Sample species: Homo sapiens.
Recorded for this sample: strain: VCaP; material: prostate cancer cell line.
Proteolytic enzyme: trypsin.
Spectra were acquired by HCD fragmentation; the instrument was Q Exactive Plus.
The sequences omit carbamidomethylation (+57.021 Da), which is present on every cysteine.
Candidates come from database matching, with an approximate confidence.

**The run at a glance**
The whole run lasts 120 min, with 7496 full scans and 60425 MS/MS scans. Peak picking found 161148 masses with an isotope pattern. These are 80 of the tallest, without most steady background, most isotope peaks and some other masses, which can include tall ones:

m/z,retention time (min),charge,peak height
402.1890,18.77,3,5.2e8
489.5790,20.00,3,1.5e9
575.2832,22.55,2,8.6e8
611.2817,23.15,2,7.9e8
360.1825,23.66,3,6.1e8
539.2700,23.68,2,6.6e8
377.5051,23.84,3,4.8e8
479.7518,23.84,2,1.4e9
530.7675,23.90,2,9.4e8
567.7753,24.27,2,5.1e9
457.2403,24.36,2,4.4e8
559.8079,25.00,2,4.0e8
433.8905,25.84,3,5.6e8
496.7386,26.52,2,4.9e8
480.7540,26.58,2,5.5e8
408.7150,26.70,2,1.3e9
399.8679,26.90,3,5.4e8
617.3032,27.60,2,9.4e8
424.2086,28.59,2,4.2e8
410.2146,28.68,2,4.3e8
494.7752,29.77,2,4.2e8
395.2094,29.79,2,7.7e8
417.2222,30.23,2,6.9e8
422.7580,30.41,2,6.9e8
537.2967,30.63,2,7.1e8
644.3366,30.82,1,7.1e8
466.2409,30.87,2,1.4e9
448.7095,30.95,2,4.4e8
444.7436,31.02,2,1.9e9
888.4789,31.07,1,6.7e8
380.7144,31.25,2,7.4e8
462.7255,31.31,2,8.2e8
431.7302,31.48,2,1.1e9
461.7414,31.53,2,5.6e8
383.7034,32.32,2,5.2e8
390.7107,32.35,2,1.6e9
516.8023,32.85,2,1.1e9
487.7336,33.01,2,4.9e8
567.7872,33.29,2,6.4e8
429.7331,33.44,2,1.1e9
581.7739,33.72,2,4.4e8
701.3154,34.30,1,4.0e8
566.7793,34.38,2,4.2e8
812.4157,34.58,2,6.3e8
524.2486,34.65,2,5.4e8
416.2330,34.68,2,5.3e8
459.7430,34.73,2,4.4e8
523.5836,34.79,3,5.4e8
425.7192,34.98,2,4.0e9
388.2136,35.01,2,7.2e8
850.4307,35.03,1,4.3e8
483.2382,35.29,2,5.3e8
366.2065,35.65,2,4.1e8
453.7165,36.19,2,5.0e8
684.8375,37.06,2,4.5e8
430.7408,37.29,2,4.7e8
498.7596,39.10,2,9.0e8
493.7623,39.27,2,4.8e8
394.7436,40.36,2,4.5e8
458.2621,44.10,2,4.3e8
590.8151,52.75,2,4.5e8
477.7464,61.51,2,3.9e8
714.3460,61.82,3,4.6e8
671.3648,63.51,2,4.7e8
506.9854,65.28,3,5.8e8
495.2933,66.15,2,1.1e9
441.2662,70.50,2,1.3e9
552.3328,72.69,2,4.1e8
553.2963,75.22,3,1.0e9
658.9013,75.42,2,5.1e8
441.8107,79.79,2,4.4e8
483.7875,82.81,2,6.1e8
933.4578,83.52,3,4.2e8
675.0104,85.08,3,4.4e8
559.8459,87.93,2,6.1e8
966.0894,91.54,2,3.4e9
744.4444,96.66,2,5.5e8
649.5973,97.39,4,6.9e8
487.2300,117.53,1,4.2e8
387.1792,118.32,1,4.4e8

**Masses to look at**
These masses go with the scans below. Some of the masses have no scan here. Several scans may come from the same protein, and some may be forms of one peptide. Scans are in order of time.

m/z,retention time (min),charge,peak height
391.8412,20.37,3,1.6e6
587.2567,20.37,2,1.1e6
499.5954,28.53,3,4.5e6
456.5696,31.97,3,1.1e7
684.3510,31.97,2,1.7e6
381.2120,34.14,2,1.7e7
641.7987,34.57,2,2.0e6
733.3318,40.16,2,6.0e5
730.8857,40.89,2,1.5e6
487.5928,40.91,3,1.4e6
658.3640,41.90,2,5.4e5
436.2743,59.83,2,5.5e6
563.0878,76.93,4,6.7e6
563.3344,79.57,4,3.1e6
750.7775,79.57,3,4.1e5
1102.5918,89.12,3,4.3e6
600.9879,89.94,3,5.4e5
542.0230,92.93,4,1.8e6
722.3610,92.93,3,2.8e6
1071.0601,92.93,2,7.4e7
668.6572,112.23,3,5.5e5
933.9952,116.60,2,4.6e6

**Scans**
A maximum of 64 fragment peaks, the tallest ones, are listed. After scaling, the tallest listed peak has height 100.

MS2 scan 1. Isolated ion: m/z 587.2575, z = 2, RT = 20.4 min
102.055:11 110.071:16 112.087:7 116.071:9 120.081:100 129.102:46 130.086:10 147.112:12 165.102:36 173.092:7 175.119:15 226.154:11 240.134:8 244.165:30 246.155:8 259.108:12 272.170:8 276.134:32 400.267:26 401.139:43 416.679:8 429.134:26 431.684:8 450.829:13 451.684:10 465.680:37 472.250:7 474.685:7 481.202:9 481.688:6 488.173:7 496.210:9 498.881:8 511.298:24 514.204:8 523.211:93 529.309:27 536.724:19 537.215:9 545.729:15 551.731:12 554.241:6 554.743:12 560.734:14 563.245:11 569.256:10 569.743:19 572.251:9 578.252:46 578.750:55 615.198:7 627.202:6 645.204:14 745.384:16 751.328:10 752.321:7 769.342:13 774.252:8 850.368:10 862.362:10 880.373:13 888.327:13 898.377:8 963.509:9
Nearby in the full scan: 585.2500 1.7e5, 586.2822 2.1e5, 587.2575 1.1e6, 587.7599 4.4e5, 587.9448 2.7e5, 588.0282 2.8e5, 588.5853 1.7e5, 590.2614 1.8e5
Peak identities: 147.112 = y1, 244.165 = y2, 400.267 = y3, 529.309 = y4, 745.384 = y6, 898.377 = y7, 276.134 = b2, 429.134 = b3, 645.204 = b5, 774.252 = b6, 465.680 = b7^2, 514.204 = b8^2, 129.102 = y1-18, 130.086 = y1-17, 226.154 = y2-18, 511.298 = y4-18, 880.373 = y7-18, 259.108 = b2-17, 627.202 = b5-18, 401.139 = a3, 578.252 = p-18^2, 578.750 = p-17^2, 102.055 = E immonium, 112.087 = R-17 immonium, 120.081 = F immonium
Suggested sequence: FQESEERPK with an aluminium ion in place of three protons (+23.958 Da); the site is not settled 90%
Protein: Heat shock 70 kDa protein 4 (HSPA4, P34932)

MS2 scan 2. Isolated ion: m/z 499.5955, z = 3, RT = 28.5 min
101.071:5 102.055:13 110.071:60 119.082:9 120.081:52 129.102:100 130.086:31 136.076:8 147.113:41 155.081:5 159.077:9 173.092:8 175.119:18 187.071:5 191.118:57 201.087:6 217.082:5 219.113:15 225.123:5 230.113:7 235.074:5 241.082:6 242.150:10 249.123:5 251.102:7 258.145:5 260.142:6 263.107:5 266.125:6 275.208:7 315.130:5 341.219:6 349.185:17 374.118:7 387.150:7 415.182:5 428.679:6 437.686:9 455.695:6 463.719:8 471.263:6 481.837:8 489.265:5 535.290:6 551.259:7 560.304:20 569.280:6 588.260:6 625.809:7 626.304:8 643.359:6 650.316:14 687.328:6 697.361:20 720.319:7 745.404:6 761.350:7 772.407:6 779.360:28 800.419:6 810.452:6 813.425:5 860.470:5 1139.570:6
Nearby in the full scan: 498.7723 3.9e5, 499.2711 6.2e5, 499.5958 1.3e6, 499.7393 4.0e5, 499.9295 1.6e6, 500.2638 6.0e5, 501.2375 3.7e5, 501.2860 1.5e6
Peak identities: 147.113 = y1, 489.265 = y4, 560.304 = y5, 697.361 = y6, 349.185 = y6^2, 810.452 = y7, 1139.570 = y10, 588.260 = b5, 687.328 = b6, 800.419 = b7, 569.280 = b10^2, 626.304 = b11^2, 129.102 = y1-18, 130.086 = y1-17, 471.263 = y4-18, 625.809 = y11-17^2, 315.130 = AEN internal, 101.071 = Q immonium, 102.055 = E immonium, 110.071 = H immonium
Suggested sequence: KTQN[Deamidated]DVLHAENVK 95%
Protein: Radixin (RDX, P35241)

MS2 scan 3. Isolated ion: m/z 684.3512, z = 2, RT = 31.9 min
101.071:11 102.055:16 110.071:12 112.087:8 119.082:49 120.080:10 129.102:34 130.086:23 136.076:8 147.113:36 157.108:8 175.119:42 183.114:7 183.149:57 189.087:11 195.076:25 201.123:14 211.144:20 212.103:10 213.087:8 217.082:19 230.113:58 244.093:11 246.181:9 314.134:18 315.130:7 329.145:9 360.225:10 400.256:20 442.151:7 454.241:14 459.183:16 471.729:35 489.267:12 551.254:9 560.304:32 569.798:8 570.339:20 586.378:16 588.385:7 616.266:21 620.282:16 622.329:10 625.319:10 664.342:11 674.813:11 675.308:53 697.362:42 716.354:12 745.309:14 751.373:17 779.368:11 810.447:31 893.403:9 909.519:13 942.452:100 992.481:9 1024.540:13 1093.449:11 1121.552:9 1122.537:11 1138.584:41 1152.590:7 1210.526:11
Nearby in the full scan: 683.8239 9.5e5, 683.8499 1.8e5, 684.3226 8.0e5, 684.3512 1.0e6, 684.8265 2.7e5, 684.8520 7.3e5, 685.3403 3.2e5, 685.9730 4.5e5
Relative to scan 2, this peptide measures about 129.08 Da lighter. Recurring here: that scan's y1, y4, y5, y6 and y7. Moved by the same mass: scan 2's b5 to 459.183 (b4 here).
Peak identities: 147.113 = y1, 246.181 = y2, 360.225 = y3, 489.267 = y4, 560.304 = y5, 697.362 = y6, 810.447 = y7, 909.519 = y8, 1024.540 = y9, 1138.584 = y10, 569.798 = y10^2, 230.113 = b2, 459.183 = b4, 129.102 = y1-18, 130.086 = y1-17, 1121.552 = y10-17, 625.319 = y11-17^2, 212.103 = b2-18, 213.087 = b2-17, 315.130 = AEN internal, 329.145 = NDV internal, 101.071 = Q immonium, 102.055 = E immonium, 110.071 = H immonium
Suggested sequence: TQNDVLHAENVK 99%
Protein: Radixin (RDX, P35241)
Likely interfering peptide: RGGETDEFSNVR, charge 2, m/z 683.82; its peaks: 175.119 = y1, 616.266 = b6, 622.329 = y5, 745.309 = b7, 751.373 = y6, 1093.449 = b10, 1210.526 = y11

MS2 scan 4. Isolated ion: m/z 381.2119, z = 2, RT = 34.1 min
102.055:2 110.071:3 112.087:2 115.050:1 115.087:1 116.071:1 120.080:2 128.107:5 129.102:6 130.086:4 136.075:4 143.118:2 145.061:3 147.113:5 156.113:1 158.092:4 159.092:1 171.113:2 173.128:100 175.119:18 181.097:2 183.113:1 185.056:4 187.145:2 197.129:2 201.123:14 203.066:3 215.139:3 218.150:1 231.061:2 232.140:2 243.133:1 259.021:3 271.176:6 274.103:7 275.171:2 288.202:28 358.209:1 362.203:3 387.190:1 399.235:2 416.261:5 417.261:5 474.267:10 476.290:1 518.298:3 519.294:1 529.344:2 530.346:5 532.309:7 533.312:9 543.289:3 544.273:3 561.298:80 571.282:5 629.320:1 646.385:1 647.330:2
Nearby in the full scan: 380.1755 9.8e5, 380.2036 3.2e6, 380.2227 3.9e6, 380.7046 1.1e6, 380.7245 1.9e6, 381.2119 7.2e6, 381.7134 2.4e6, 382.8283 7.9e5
Peak identities: 175.119 = y1, 288.202 = y2, 474.267 = y4, 561.298 = y5, 201.123 = b2, 158.092 = y1-17, 271.176 = y2-17, 399.235 = y3-18, 543.289 = y5-18, 544.273 = y5-17, 183.113 = b2-18, 173.128 = a2, 145.061 = SG internal, 215.139 = EL-28 internal, 243.133 = EL internal, 274.103 = SGE internal, 387.190 = LSGE internal, 102.055 = E immonium, 112.087 = R-17 immonium
Suggested sequence: SLSGELR 80% / other 20%
Protein: Cell division cycle and apoptosis regulator protein 1 (CCAR1, Q8IX12) (or a close relative), if the peptide is right

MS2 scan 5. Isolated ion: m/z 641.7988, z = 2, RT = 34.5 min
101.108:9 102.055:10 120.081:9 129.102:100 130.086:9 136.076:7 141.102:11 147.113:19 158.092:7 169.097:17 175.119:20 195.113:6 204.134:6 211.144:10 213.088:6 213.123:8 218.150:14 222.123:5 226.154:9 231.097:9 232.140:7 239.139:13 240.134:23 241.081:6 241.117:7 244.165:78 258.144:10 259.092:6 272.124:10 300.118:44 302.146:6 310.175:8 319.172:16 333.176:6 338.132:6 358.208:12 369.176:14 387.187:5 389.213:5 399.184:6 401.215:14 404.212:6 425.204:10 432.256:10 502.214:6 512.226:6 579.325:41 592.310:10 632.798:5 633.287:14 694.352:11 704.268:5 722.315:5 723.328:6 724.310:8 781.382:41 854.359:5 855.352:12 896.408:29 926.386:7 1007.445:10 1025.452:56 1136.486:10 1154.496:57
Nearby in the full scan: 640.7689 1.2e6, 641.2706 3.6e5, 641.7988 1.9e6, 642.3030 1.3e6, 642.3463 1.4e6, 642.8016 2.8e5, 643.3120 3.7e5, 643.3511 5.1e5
Peak identities: 175.119 = y1, 232.140 = y2, 319.172 = y3, 432.256 = y4, 579.325 = y5, 694.352 = y6, 781.382 = y7, 896.408 = y8, 1025.452 = y9, 1154.496 = y10, 258.144 = b2, 387.187 = b3, 502.214 = b4, 704.268 = b6, 158.092 = y1-17, 302.146 = y3-17, 1007.445 = y9-18, 1136.486 = y10-18, 240.134 = b2-18, 241.117 = b2-17, 369.176 = b3-18, 101.108 = a1, 632.798 = p-18^2, 633.287 = p-17^2, 231.097 = EE-28 internal, 241.081 = EE-18 internal, 259.092 = EE internal, 102.055 = E immonium, 120.081 = F immonium
Suggested sequence: KEEDSDFISGR 99%
Protein: Msx2-interacting protein (SPEN, Q96T58)

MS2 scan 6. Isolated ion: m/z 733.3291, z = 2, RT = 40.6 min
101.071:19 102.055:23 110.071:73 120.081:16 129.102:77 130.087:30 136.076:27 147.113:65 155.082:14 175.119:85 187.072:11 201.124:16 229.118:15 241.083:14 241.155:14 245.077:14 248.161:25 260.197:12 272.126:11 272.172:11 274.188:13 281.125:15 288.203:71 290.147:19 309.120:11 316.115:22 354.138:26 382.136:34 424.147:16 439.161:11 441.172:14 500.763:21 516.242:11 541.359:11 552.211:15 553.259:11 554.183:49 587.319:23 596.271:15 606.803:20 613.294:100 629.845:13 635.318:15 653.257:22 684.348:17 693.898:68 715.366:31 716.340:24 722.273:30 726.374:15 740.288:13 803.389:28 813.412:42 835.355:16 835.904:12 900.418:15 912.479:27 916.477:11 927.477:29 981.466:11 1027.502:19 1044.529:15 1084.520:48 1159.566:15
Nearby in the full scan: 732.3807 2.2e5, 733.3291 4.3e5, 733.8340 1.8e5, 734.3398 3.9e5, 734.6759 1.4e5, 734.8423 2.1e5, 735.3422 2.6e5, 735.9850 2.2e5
Peak identities: 175.119 = y1, 290.147 = y2, 516.242 = y4, 613.294 = y5, 726.374 = y6, 813.412 = y7, 912.479 = y8, 1027.502 = y9, 1084.520 = y10, 245.077 = b2, 382.136 = b3, 439.161 = b4, 554.183 = b5, 653.257 = b6, 740.288 = b7, 596.271 = y5-17, 722.273 = b7-18, 835.355 = b8-18, 102.055 = a1, 354.138 = a3, 201.124 = SL internal, 272.126 = GDV internal, 110.071 = H immonium
Suggested sequence: [Acetyl]-SDHGDVSLPPEDR 99%
Protein: STAM-binding protein (STAMBP, O95630)

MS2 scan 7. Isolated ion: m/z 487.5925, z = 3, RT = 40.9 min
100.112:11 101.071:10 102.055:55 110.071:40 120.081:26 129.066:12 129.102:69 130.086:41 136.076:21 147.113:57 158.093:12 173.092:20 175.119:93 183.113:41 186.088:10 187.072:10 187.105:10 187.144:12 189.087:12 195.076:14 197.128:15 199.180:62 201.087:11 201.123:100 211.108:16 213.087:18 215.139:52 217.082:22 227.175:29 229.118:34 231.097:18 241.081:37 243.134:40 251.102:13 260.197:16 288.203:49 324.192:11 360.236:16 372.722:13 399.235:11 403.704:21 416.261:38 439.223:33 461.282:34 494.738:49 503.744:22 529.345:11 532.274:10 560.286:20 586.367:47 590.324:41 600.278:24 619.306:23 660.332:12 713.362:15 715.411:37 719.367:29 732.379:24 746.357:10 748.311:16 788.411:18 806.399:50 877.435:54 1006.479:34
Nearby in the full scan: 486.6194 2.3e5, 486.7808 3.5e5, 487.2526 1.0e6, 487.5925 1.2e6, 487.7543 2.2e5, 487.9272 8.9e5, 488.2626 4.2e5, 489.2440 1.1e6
Peak identities: 175.119 = y1, 360.236 = y3, 461.282 = y4, 590.324 = y5, 719.367 = y6, 806.399 = y7, 403.704 = y7^2, 877.435 = y8, 439.223 = y8^2, 1006.479 = y9, 503.744 = y9^2, 560.286 = y10^2, 229.118 = b2, 158.093 = y1-17, 494.738 = y9-18^2, 211.108 = b2-18, 324.192 = b3-18, 102.055 = a1, 201.123 = a2
Suggested sequence: EVLLEASEETGKR 99%
Protein: Unconventional prefoldin RPB5 interactor 1 (URI1, O94763)

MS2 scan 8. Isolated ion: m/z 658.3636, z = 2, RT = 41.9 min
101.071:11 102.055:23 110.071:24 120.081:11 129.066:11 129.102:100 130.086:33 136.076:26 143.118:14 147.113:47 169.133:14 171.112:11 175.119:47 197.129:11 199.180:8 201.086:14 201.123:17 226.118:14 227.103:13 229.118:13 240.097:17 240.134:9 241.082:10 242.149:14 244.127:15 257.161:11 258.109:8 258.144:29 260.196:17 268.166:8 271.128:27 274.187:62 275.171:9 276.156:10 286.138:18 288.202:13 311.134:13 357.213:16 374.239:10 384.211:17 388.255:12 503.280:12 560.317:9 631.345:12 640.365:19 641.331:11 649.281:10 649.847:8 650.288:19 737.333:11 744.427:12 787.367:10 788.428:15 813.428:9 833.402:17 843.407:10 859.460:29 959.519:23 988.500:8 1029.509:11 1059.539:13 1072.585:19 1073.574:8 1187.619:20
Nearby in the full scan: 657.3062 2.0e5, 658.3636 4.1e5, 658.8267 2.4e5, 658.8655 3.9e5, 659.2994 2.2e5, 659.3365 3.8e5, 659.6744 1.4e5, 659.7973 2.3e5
Peak identities: 147.113 = y1, 260.196 = y2, 374.239 = y3, 503.280 = y4, 631.345 = y5, 744.427 = y6, 959.519 = y8, 1072.585 = y9, 1187.619 = y10, 244.127 = b2, 357.213 = b3, 129.102 = y1-18, 130.086 = y1-17, 226.118 = b2-18, 227.103 = b2-17, 649.847 = p-17^2, 101.071 = Q immonium, 102.055 = E immonium
Suggested sequence: KDLSQLQENLK 99%
Protein: Cell division cycle and apoptosis regulator protein 1 (CCAR1, Q8IX12)

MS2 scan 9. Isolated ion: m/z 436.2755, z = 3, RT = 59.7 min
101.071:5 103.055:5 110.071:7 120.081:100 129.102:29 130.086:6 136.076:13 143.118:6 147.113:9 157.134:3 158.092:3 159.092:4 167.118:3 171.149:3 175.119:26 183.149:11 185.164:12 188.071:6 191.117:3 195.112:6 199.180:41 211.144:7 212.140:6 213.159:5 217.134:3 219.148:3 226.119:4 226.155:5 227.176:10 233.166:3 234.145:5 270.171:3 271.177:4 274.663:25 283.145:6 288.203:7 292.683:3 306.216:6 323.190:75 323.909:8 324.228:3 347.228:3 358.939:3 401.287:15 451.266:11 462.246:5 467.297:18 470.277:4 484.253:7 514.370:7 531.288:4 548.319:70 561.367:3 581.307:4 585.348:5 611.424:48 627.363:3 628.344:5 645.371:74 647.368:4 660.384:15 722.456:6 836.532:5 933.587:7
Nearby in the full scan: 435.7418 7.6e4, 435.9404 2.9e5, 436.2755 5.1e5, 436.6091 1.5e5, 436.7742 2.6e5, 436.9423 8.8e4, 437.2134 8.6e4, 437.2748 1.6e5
Peak identities: -
Suggested sequence: unknown

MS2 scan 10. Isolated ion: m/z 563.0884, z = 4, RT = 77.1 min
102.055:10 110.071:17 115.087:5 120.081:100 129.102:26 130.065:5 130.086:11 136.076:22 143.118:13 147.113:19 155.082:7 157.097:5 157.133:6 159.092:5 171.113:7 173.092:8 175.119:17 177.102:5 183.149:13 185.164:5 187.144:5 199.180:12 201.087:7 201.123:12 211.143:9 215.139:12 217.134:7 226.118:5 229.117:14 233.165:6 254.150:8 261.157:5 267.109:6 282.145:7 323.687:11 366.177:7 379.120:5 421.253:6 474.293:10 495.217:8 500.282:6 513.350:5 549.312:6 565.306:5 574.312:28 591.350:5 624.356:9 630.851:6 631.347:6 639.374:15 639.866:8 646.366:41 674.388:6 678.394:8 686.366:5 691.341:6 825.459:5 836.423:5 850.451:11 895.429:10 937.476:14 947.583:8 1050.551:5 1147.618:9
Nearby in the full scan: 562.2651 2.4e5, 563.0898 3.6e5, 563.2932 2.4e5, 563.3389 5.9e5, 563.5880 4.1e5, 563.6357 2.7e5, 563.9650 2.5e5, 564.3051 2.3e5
Peak identities: 175.119 = y1, 624.356 = y5, 947.583 = y8, 474.293 = y8^2, 674.388 = b6-18, 185.164 = a2, 110.071 = H immonium
Suggested sequence: LVHLQTLVLNGNPLLHAQLR 60% / other 40%
Protein: Protein flightless-1 homolog (FLII, Q13045), if the peptide is right

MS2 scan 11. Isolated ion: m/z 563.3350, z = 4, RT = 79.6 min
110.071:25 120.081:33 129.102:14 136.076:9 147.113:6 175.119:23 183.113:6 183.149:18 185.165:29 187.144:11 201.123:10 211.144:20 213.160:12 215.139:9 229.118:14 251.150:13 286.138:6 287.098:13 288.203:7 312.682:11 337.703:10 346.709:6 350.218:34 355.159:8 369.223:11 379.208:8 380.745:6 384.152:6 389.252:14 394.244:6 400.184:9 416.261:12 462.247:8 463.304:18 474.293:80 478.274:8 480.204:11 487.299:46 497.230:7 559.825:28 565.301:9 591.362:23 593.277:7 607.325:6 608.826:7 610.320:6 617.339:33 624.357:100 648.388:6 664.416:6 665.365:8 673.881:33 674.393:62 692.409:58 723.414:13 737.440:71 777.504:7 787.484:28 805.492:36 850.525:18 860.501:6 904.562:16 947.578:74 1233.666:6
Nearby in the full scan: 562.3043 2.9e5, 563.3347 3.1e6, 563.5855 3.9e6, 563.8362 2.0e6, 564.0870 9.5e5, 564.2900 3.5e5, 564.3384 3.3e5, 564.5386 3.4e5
Peak identities: 175.119 = y1, 288.203 = y2, 416.261 = y3, 487.299 = y4, 624.357 = y5, 312.682 = y5^2, 737.440 = y6, 369.223 = y6^2, 850.525 = y7, 947.578 = y8, 474.293 = y8^2, 559.825 = y10^2, 1233.666 = y11, 617.339 = y11^2, 673.881 = y12^2, 723.414 = y13^2, 213.160 = b2, 350.218 = b3, 463.304 = b4, 591.362 = b5, 692.409 = b6, 346.709 = b6^2, 805.492 = b7, 904.562 = b8, 607.325 = y5-17, 608.826 = y11-17^2, 665.365 = y12-17^2, 674.393 = b6-18, 337.703 = b6-18^2, 787.484 = b7-18, 394.244 = b7-18^2, 185.165 = a2, 664.416 = a6, 183.149 = PL-28 internal, 187.144 = TL-28 internal, 201.123 = LN[Deamidated]-28 internal, 211.144 = PL internal, 215.139 = TL internal, 229.118 = LN[Deamidated] internal, 251.150 = HL internal, 286.138 = LN[Deamidated]G internal, 287.098 = N[Deamidated]GN internal, 379.208 = HLQ internal, 384.152 = N[Deamidated]GNP internal, 400.184 = LN[Deamidated]GN internal, 478.274 = VHLQ internal, 110.071 = H immonium
Suggested sequence: LVHLQTLVLN[Deamidated]GNPLLHAQLR 98%
Protein: Protein flightless-1 homolog (FLII, Q13045)

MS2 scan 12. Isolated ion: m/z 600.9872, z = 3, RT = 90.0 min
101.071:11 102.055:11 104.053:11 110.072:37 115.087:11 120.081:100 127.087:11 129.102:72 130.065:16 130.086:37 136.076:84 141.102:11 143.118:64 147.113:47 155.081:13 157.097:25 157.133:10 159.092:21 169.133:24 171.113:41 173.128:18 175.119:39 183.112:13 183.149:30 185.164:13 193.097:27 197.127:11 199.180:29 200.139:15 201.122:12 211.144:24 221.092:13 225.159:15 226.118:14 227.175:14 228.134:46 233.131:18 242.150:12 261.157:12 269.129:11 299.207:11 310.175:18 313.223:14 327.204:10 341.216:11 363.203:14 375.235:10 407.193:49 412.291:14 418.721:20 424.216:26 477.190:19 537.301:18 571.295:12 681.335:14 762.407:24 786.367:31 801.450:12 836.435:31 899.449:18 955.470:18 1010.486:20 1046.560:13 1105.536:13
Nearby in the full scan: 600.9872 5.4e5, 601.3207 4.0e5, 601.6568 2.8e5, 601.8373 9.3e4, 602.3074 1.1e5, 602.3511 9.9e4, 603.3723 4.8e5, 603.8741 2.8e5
Peak identities: 147.113 = y1, 310.175 = y2, 424.216 = y3, 537.301 = y4, 762.407 = y6, 571.295 = y9^2, 681.335 = y11^2, 157.097 = b2, 327.204 = b4, 130.086 = y1-17, 407.193 = y3-17, 1010.486 = y8-18, 129.102 = a2, 299.207 = a4, 228.134 = GLG internal, 341.216 = GLGL internal, 101.071 = Q immonium, 136.076 = Y immonium
Suggested sequence: VGLGLGYLELPQINYK plus an aluminium ion in place of three protons (+23.958 Da), site not determined 90%
Protein: Protein flightless-1 homolog (FLII, Q13045)

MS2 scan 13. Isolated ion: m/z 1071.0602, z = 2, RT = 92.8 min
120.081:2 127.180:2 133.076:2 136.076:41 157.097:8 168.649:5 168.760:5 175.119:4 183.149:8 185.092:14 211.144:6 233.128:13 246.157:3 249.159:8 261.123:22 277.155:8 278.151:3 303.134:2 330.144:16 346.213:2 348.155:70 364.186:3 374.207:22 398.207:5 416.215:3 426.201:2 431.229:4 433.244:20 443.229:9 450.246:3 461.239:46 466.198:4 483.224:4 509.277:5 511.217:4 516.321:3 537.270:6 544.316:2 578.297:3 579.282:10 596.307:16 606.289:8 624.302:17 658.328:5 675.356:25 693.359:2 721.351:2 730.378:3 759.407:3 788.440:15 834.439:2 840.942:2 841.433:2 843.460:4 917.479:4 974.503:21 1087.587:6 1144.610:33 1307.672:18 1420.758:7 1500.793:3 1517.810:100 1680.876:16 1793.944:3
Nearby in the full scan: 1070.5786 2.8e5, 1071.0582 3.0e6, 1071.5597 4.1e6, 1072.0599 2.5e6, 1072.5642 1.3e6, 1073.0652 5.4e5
Peak identities: 175.119 = y1, 246.157 = y2, 450.246 = y4, 675.356 = y6, 788.440 = y7, 917.479 = y8, 974.503 = y9, 1087.587 = y10, 1144.610 = y11, 1307.672 = y12, 1420.758 = y13, 1517.810 = y14, 759.407 = y14^2, 1680.876 = y15, 840.942 = y15^2, 1793.944 = y16, 185.092 = b2, 348.155 = b3, 461.239 = b4, 624.302 = b5, 721.351 = b6, 834.439 = b7, 658.328 = y6-17, 1500.793 = y14-17, 330.144 = b3-18, 443.229 = b4-18, 606.289 = b5-18, 157.097 = a2, 433.244 = a4, 596.307 = a5, 693.359 = a6, 183.149 = PL-28 internal, 211.144 = PL internal, 233.128 = PY-28 internal, 249.159 = YL-28 internal, 261.123 = PY internal, 277.155 = YL internal, 374.207 = PYL internal, 431.229 = PLYG internal, 537.270 = PYLY internal, 544.316 = PLYGL internal, 120.081 = F immonium, 136.076 = Y immonium
Suggested sequence: SPYLYPLYGLGELPQGFAR 99%
Protein: Rab GDP dissociation inhibitor beta (GDI2, P50395) (or a close relative)

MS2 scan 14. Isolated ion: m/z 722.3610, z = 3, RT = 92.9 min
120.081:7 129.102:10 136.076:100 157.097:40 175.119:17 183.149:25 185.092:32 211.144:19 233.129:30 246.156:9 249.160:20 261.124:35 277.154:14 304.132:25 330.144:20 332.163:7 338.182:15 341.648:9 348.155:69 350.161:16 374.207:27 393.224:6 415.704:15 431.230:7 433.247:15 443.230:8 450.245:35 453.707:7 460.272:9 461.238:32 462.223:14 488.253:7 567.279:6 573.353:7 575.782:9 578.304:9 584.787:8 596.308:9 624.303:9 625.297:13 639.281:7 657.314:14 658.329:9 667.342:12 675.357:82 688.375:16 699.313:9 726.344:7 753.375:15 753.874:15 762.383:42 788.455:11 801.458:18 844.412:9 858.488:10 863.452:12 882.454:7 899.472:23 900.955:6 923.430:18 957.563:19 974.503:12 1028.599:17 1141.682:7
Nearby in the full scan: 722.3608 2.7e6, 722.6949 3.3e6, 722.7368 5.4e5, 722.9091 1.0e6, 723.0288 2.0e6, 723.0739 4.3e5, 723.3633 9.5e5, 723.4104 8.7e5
Relative to scan 13, this peptide measures about 23.96 Da heavier. The peaks in common include that scan's b2, b3, b4, b5, y1, y2, y4 and y6.
Peak identities: 175.119 = y1, 246.156 = y2, 393.224 = y3, 450.245 = y4, 578.304 = y5, 675.357 = y6, 338.182 = y6^2, 584.787 = y11^2, 185.092 = b2, 348.155 = b3, 461.238 = b4, 624.303 = b5, 658.329 = y6-17, 923.430 = y8-18, 462.223 = y8-18^2, 575.782 = y11-18^2, 657.314 = y12-18^2, 762.383 = y14-18^2, 844.412 = y15-17^2, 900.955 = y16-17^2, 330.144 = b3-18, 443.230 = b4-18, 157.097 = a2, 433.247 = a4, 596.308 = a5, 183.149 = PL-28 internal, 211.144 = PL internal, 233.129 = PY-28 internal, 249.160 = YL-28 internal, 261.124 = PY internal, 277.154 = YL internal, 374.207 = PYL internal, 431.230 = PLYG internal, 120.081 = F immonium, 136.076 = Y immonium
Suggested sequence: SPYLYPLYGLGELPQGFAR with an aluminium ion in place of three protons (+23.958 Da); the site is not settled 90%
Protein: Rab GDP dissociation inhibitor beta (GDI2, P50395) (or a close relative)

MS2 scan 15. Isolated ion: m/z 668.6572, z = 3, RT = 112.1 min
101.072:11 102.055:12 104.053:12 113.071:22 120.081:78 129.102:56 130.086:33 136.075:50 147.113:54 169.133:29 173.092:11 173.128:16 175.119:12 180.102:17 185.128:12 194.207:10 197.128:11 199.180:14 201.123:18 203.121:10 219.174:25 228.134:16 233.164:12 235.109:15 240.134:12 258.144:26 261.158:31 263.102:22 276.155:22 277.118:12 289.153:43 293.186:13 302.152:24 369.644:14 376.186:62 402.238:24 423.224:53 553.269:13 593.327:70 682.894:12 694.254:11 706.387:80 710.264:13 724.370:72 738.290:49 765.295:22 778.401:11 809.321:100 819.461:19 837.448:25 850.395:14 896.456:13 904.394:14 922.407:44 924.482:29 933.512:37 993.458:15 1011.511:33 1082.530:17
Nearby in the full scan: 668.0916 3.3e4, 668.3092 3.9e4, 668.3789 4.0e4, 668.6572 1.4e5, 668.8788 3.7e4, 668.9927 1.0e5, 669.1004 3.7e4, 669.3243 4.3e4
Peak identities: 147.113 = y1, 276.155 = y2, 423.224 = y3, 593.327 = y5, 724.370 = y6, 837.448 = y7, 924.482 = y8, 1011.511 = y9, 197.128 = b2, 738.290 = b7, 809.321 = b8, 922.407 = b9, 993.458 = b10, 129.102 = y1-18, 130.086 = y1-17, 258.144 = y2-18, 904.394 = b9-18, 169.133 = a2, 173.128 = SL-28 internal, 185.128 = AL internal, 201.123 = SL internal, 233.164 = LF-28 internal, 261.158 = LF internal, 277.118 = FE internal, 302.152 = LMG internal, 102.055 = E immonium, 104.053 = M immonium, 120.081 = F immonium
Suggested sequence: VPSTEAEALASSLMGLFEK + an aluminium ion in place of three protons (+23.958 Da) (site open) 90%
Protein: Rab GDP dissociation inhibitor beta (GDI2, P50395)

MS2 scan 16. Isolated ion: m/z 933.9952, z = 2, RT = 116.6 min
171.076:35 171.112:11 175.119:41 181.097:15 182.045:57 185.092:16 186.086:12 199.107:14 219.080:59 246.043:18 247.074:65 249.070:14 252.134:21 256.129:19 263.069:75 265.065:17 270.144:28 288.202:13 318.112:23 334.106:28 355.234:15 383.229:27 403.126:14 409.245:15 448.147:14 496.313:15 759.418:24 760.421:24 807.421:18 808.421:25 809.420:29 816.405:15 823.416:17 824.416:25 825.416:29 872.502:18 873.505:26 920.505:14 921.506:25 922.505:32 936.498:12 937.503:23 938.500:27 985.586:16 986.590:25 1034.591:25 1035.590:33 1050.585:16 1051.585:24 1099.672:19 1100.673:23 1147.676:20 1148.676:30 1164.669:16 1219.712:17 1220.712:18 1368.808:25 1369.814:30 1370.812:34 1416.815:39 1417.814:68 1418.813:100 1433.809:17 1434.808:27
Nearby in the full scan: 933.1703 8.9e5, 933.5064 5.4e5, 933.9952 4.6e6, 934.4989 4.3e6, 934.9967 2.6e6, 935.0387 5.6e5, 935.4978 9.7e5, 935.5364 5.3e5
Peak identities: -
Suggested sequence: no peptide assigned

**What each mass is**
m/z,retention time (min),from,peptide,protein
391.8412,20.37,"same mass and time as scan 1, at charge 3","FQESEERPK and an aluminium ion in place of three protons (+23.958 Da), position not fixed by the fragments",HSPA4
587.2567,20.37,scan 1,"FQESEERPK, carrying an aluminium ion in place of three protons (+23.958 Da) at an undetermined site",HSPA4
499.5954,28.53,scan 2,KTQN[Deamidated]DVLHAENVK,RDX
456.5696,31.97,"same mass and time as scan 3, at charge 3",TQNDVLHAENVK,RDX
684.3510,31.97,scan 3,TQNDVLHAENVK,RDX
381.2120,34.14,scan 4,SLSGELR (uncertain),"CCAR1 (or a close relative), if the peptide is right"
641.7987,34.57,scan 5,KEEDSDFISGR,SPEN
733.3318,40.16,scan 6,[Acetyl]-SDHGDVSLPPEDR,STAMBP
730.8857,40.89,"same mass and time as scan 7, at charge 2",EVLLEASEETGKR,URI1
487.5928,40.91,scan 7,EVLLEASEETGKR,URI1
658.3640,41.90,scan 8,KDLSQLQENLK,CCAR1
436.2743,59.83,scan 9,unknown,-
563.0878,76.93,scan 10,LVHLQTLVLNGNPLLHAQLR (uncertain),"FLII, if the peptide is right"
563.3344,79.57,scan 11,LVHLQTLVLN[Deamidated]GNPLLHAQLR,FLII
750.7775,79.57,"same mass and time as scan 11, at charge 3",LVHLQTLVLN[Deamidated]GNPLLHAQLR,FLII
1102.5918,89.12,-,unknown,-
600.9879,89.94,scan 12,"VGLGLGYLELPQINYK, carrying an aluminium ion in place of three protons (+23.958 Da) at an undetermined site",FLII
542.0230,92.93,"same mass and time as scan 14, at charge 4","SPYLYPLYGLGELPQGFAR plus an aluminium ion in place of three protons (+23.958 Da), site not determined",GDI2 (or a close relative)
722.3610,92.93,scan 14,"SPYLYPLYGLGELPQGFAR plus an aluminium ion in place of three protons (+23.958 Da), site not determined",GDI2 (or a close relative)
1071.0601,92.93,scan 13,SPYLYPLYGLGELPQGFAR,GDI2 (or a close relative)
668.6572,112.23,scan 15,"VPSTEAEALASSLMGLFEK, carrying an aluminium ion in place of three protons (+23.958 Da) at an undetermined site",GDI2
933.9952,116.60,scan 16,unknown,-

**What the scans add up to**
- Scans 2 and 3: 2 peptides of Radixin (RDX, P35241). These scans cover residues 544-556 of its 583 residues.
- Scans 11 and 12: 2 peptides of Protein flightless-1 homolog (FLII, Q13045). These scans cover residues 173-192 and 731-746 of its 1269 residues. Scan 10 may belong here too.
- Scans 13, 14 and 15: 2 peptides of Rab GDP dissociation inhibitor beta (GDI2, P50395). These scans cover residues 119-137 and 222-240 of its 445 residues. 1 of the peptides could also come from a close relative.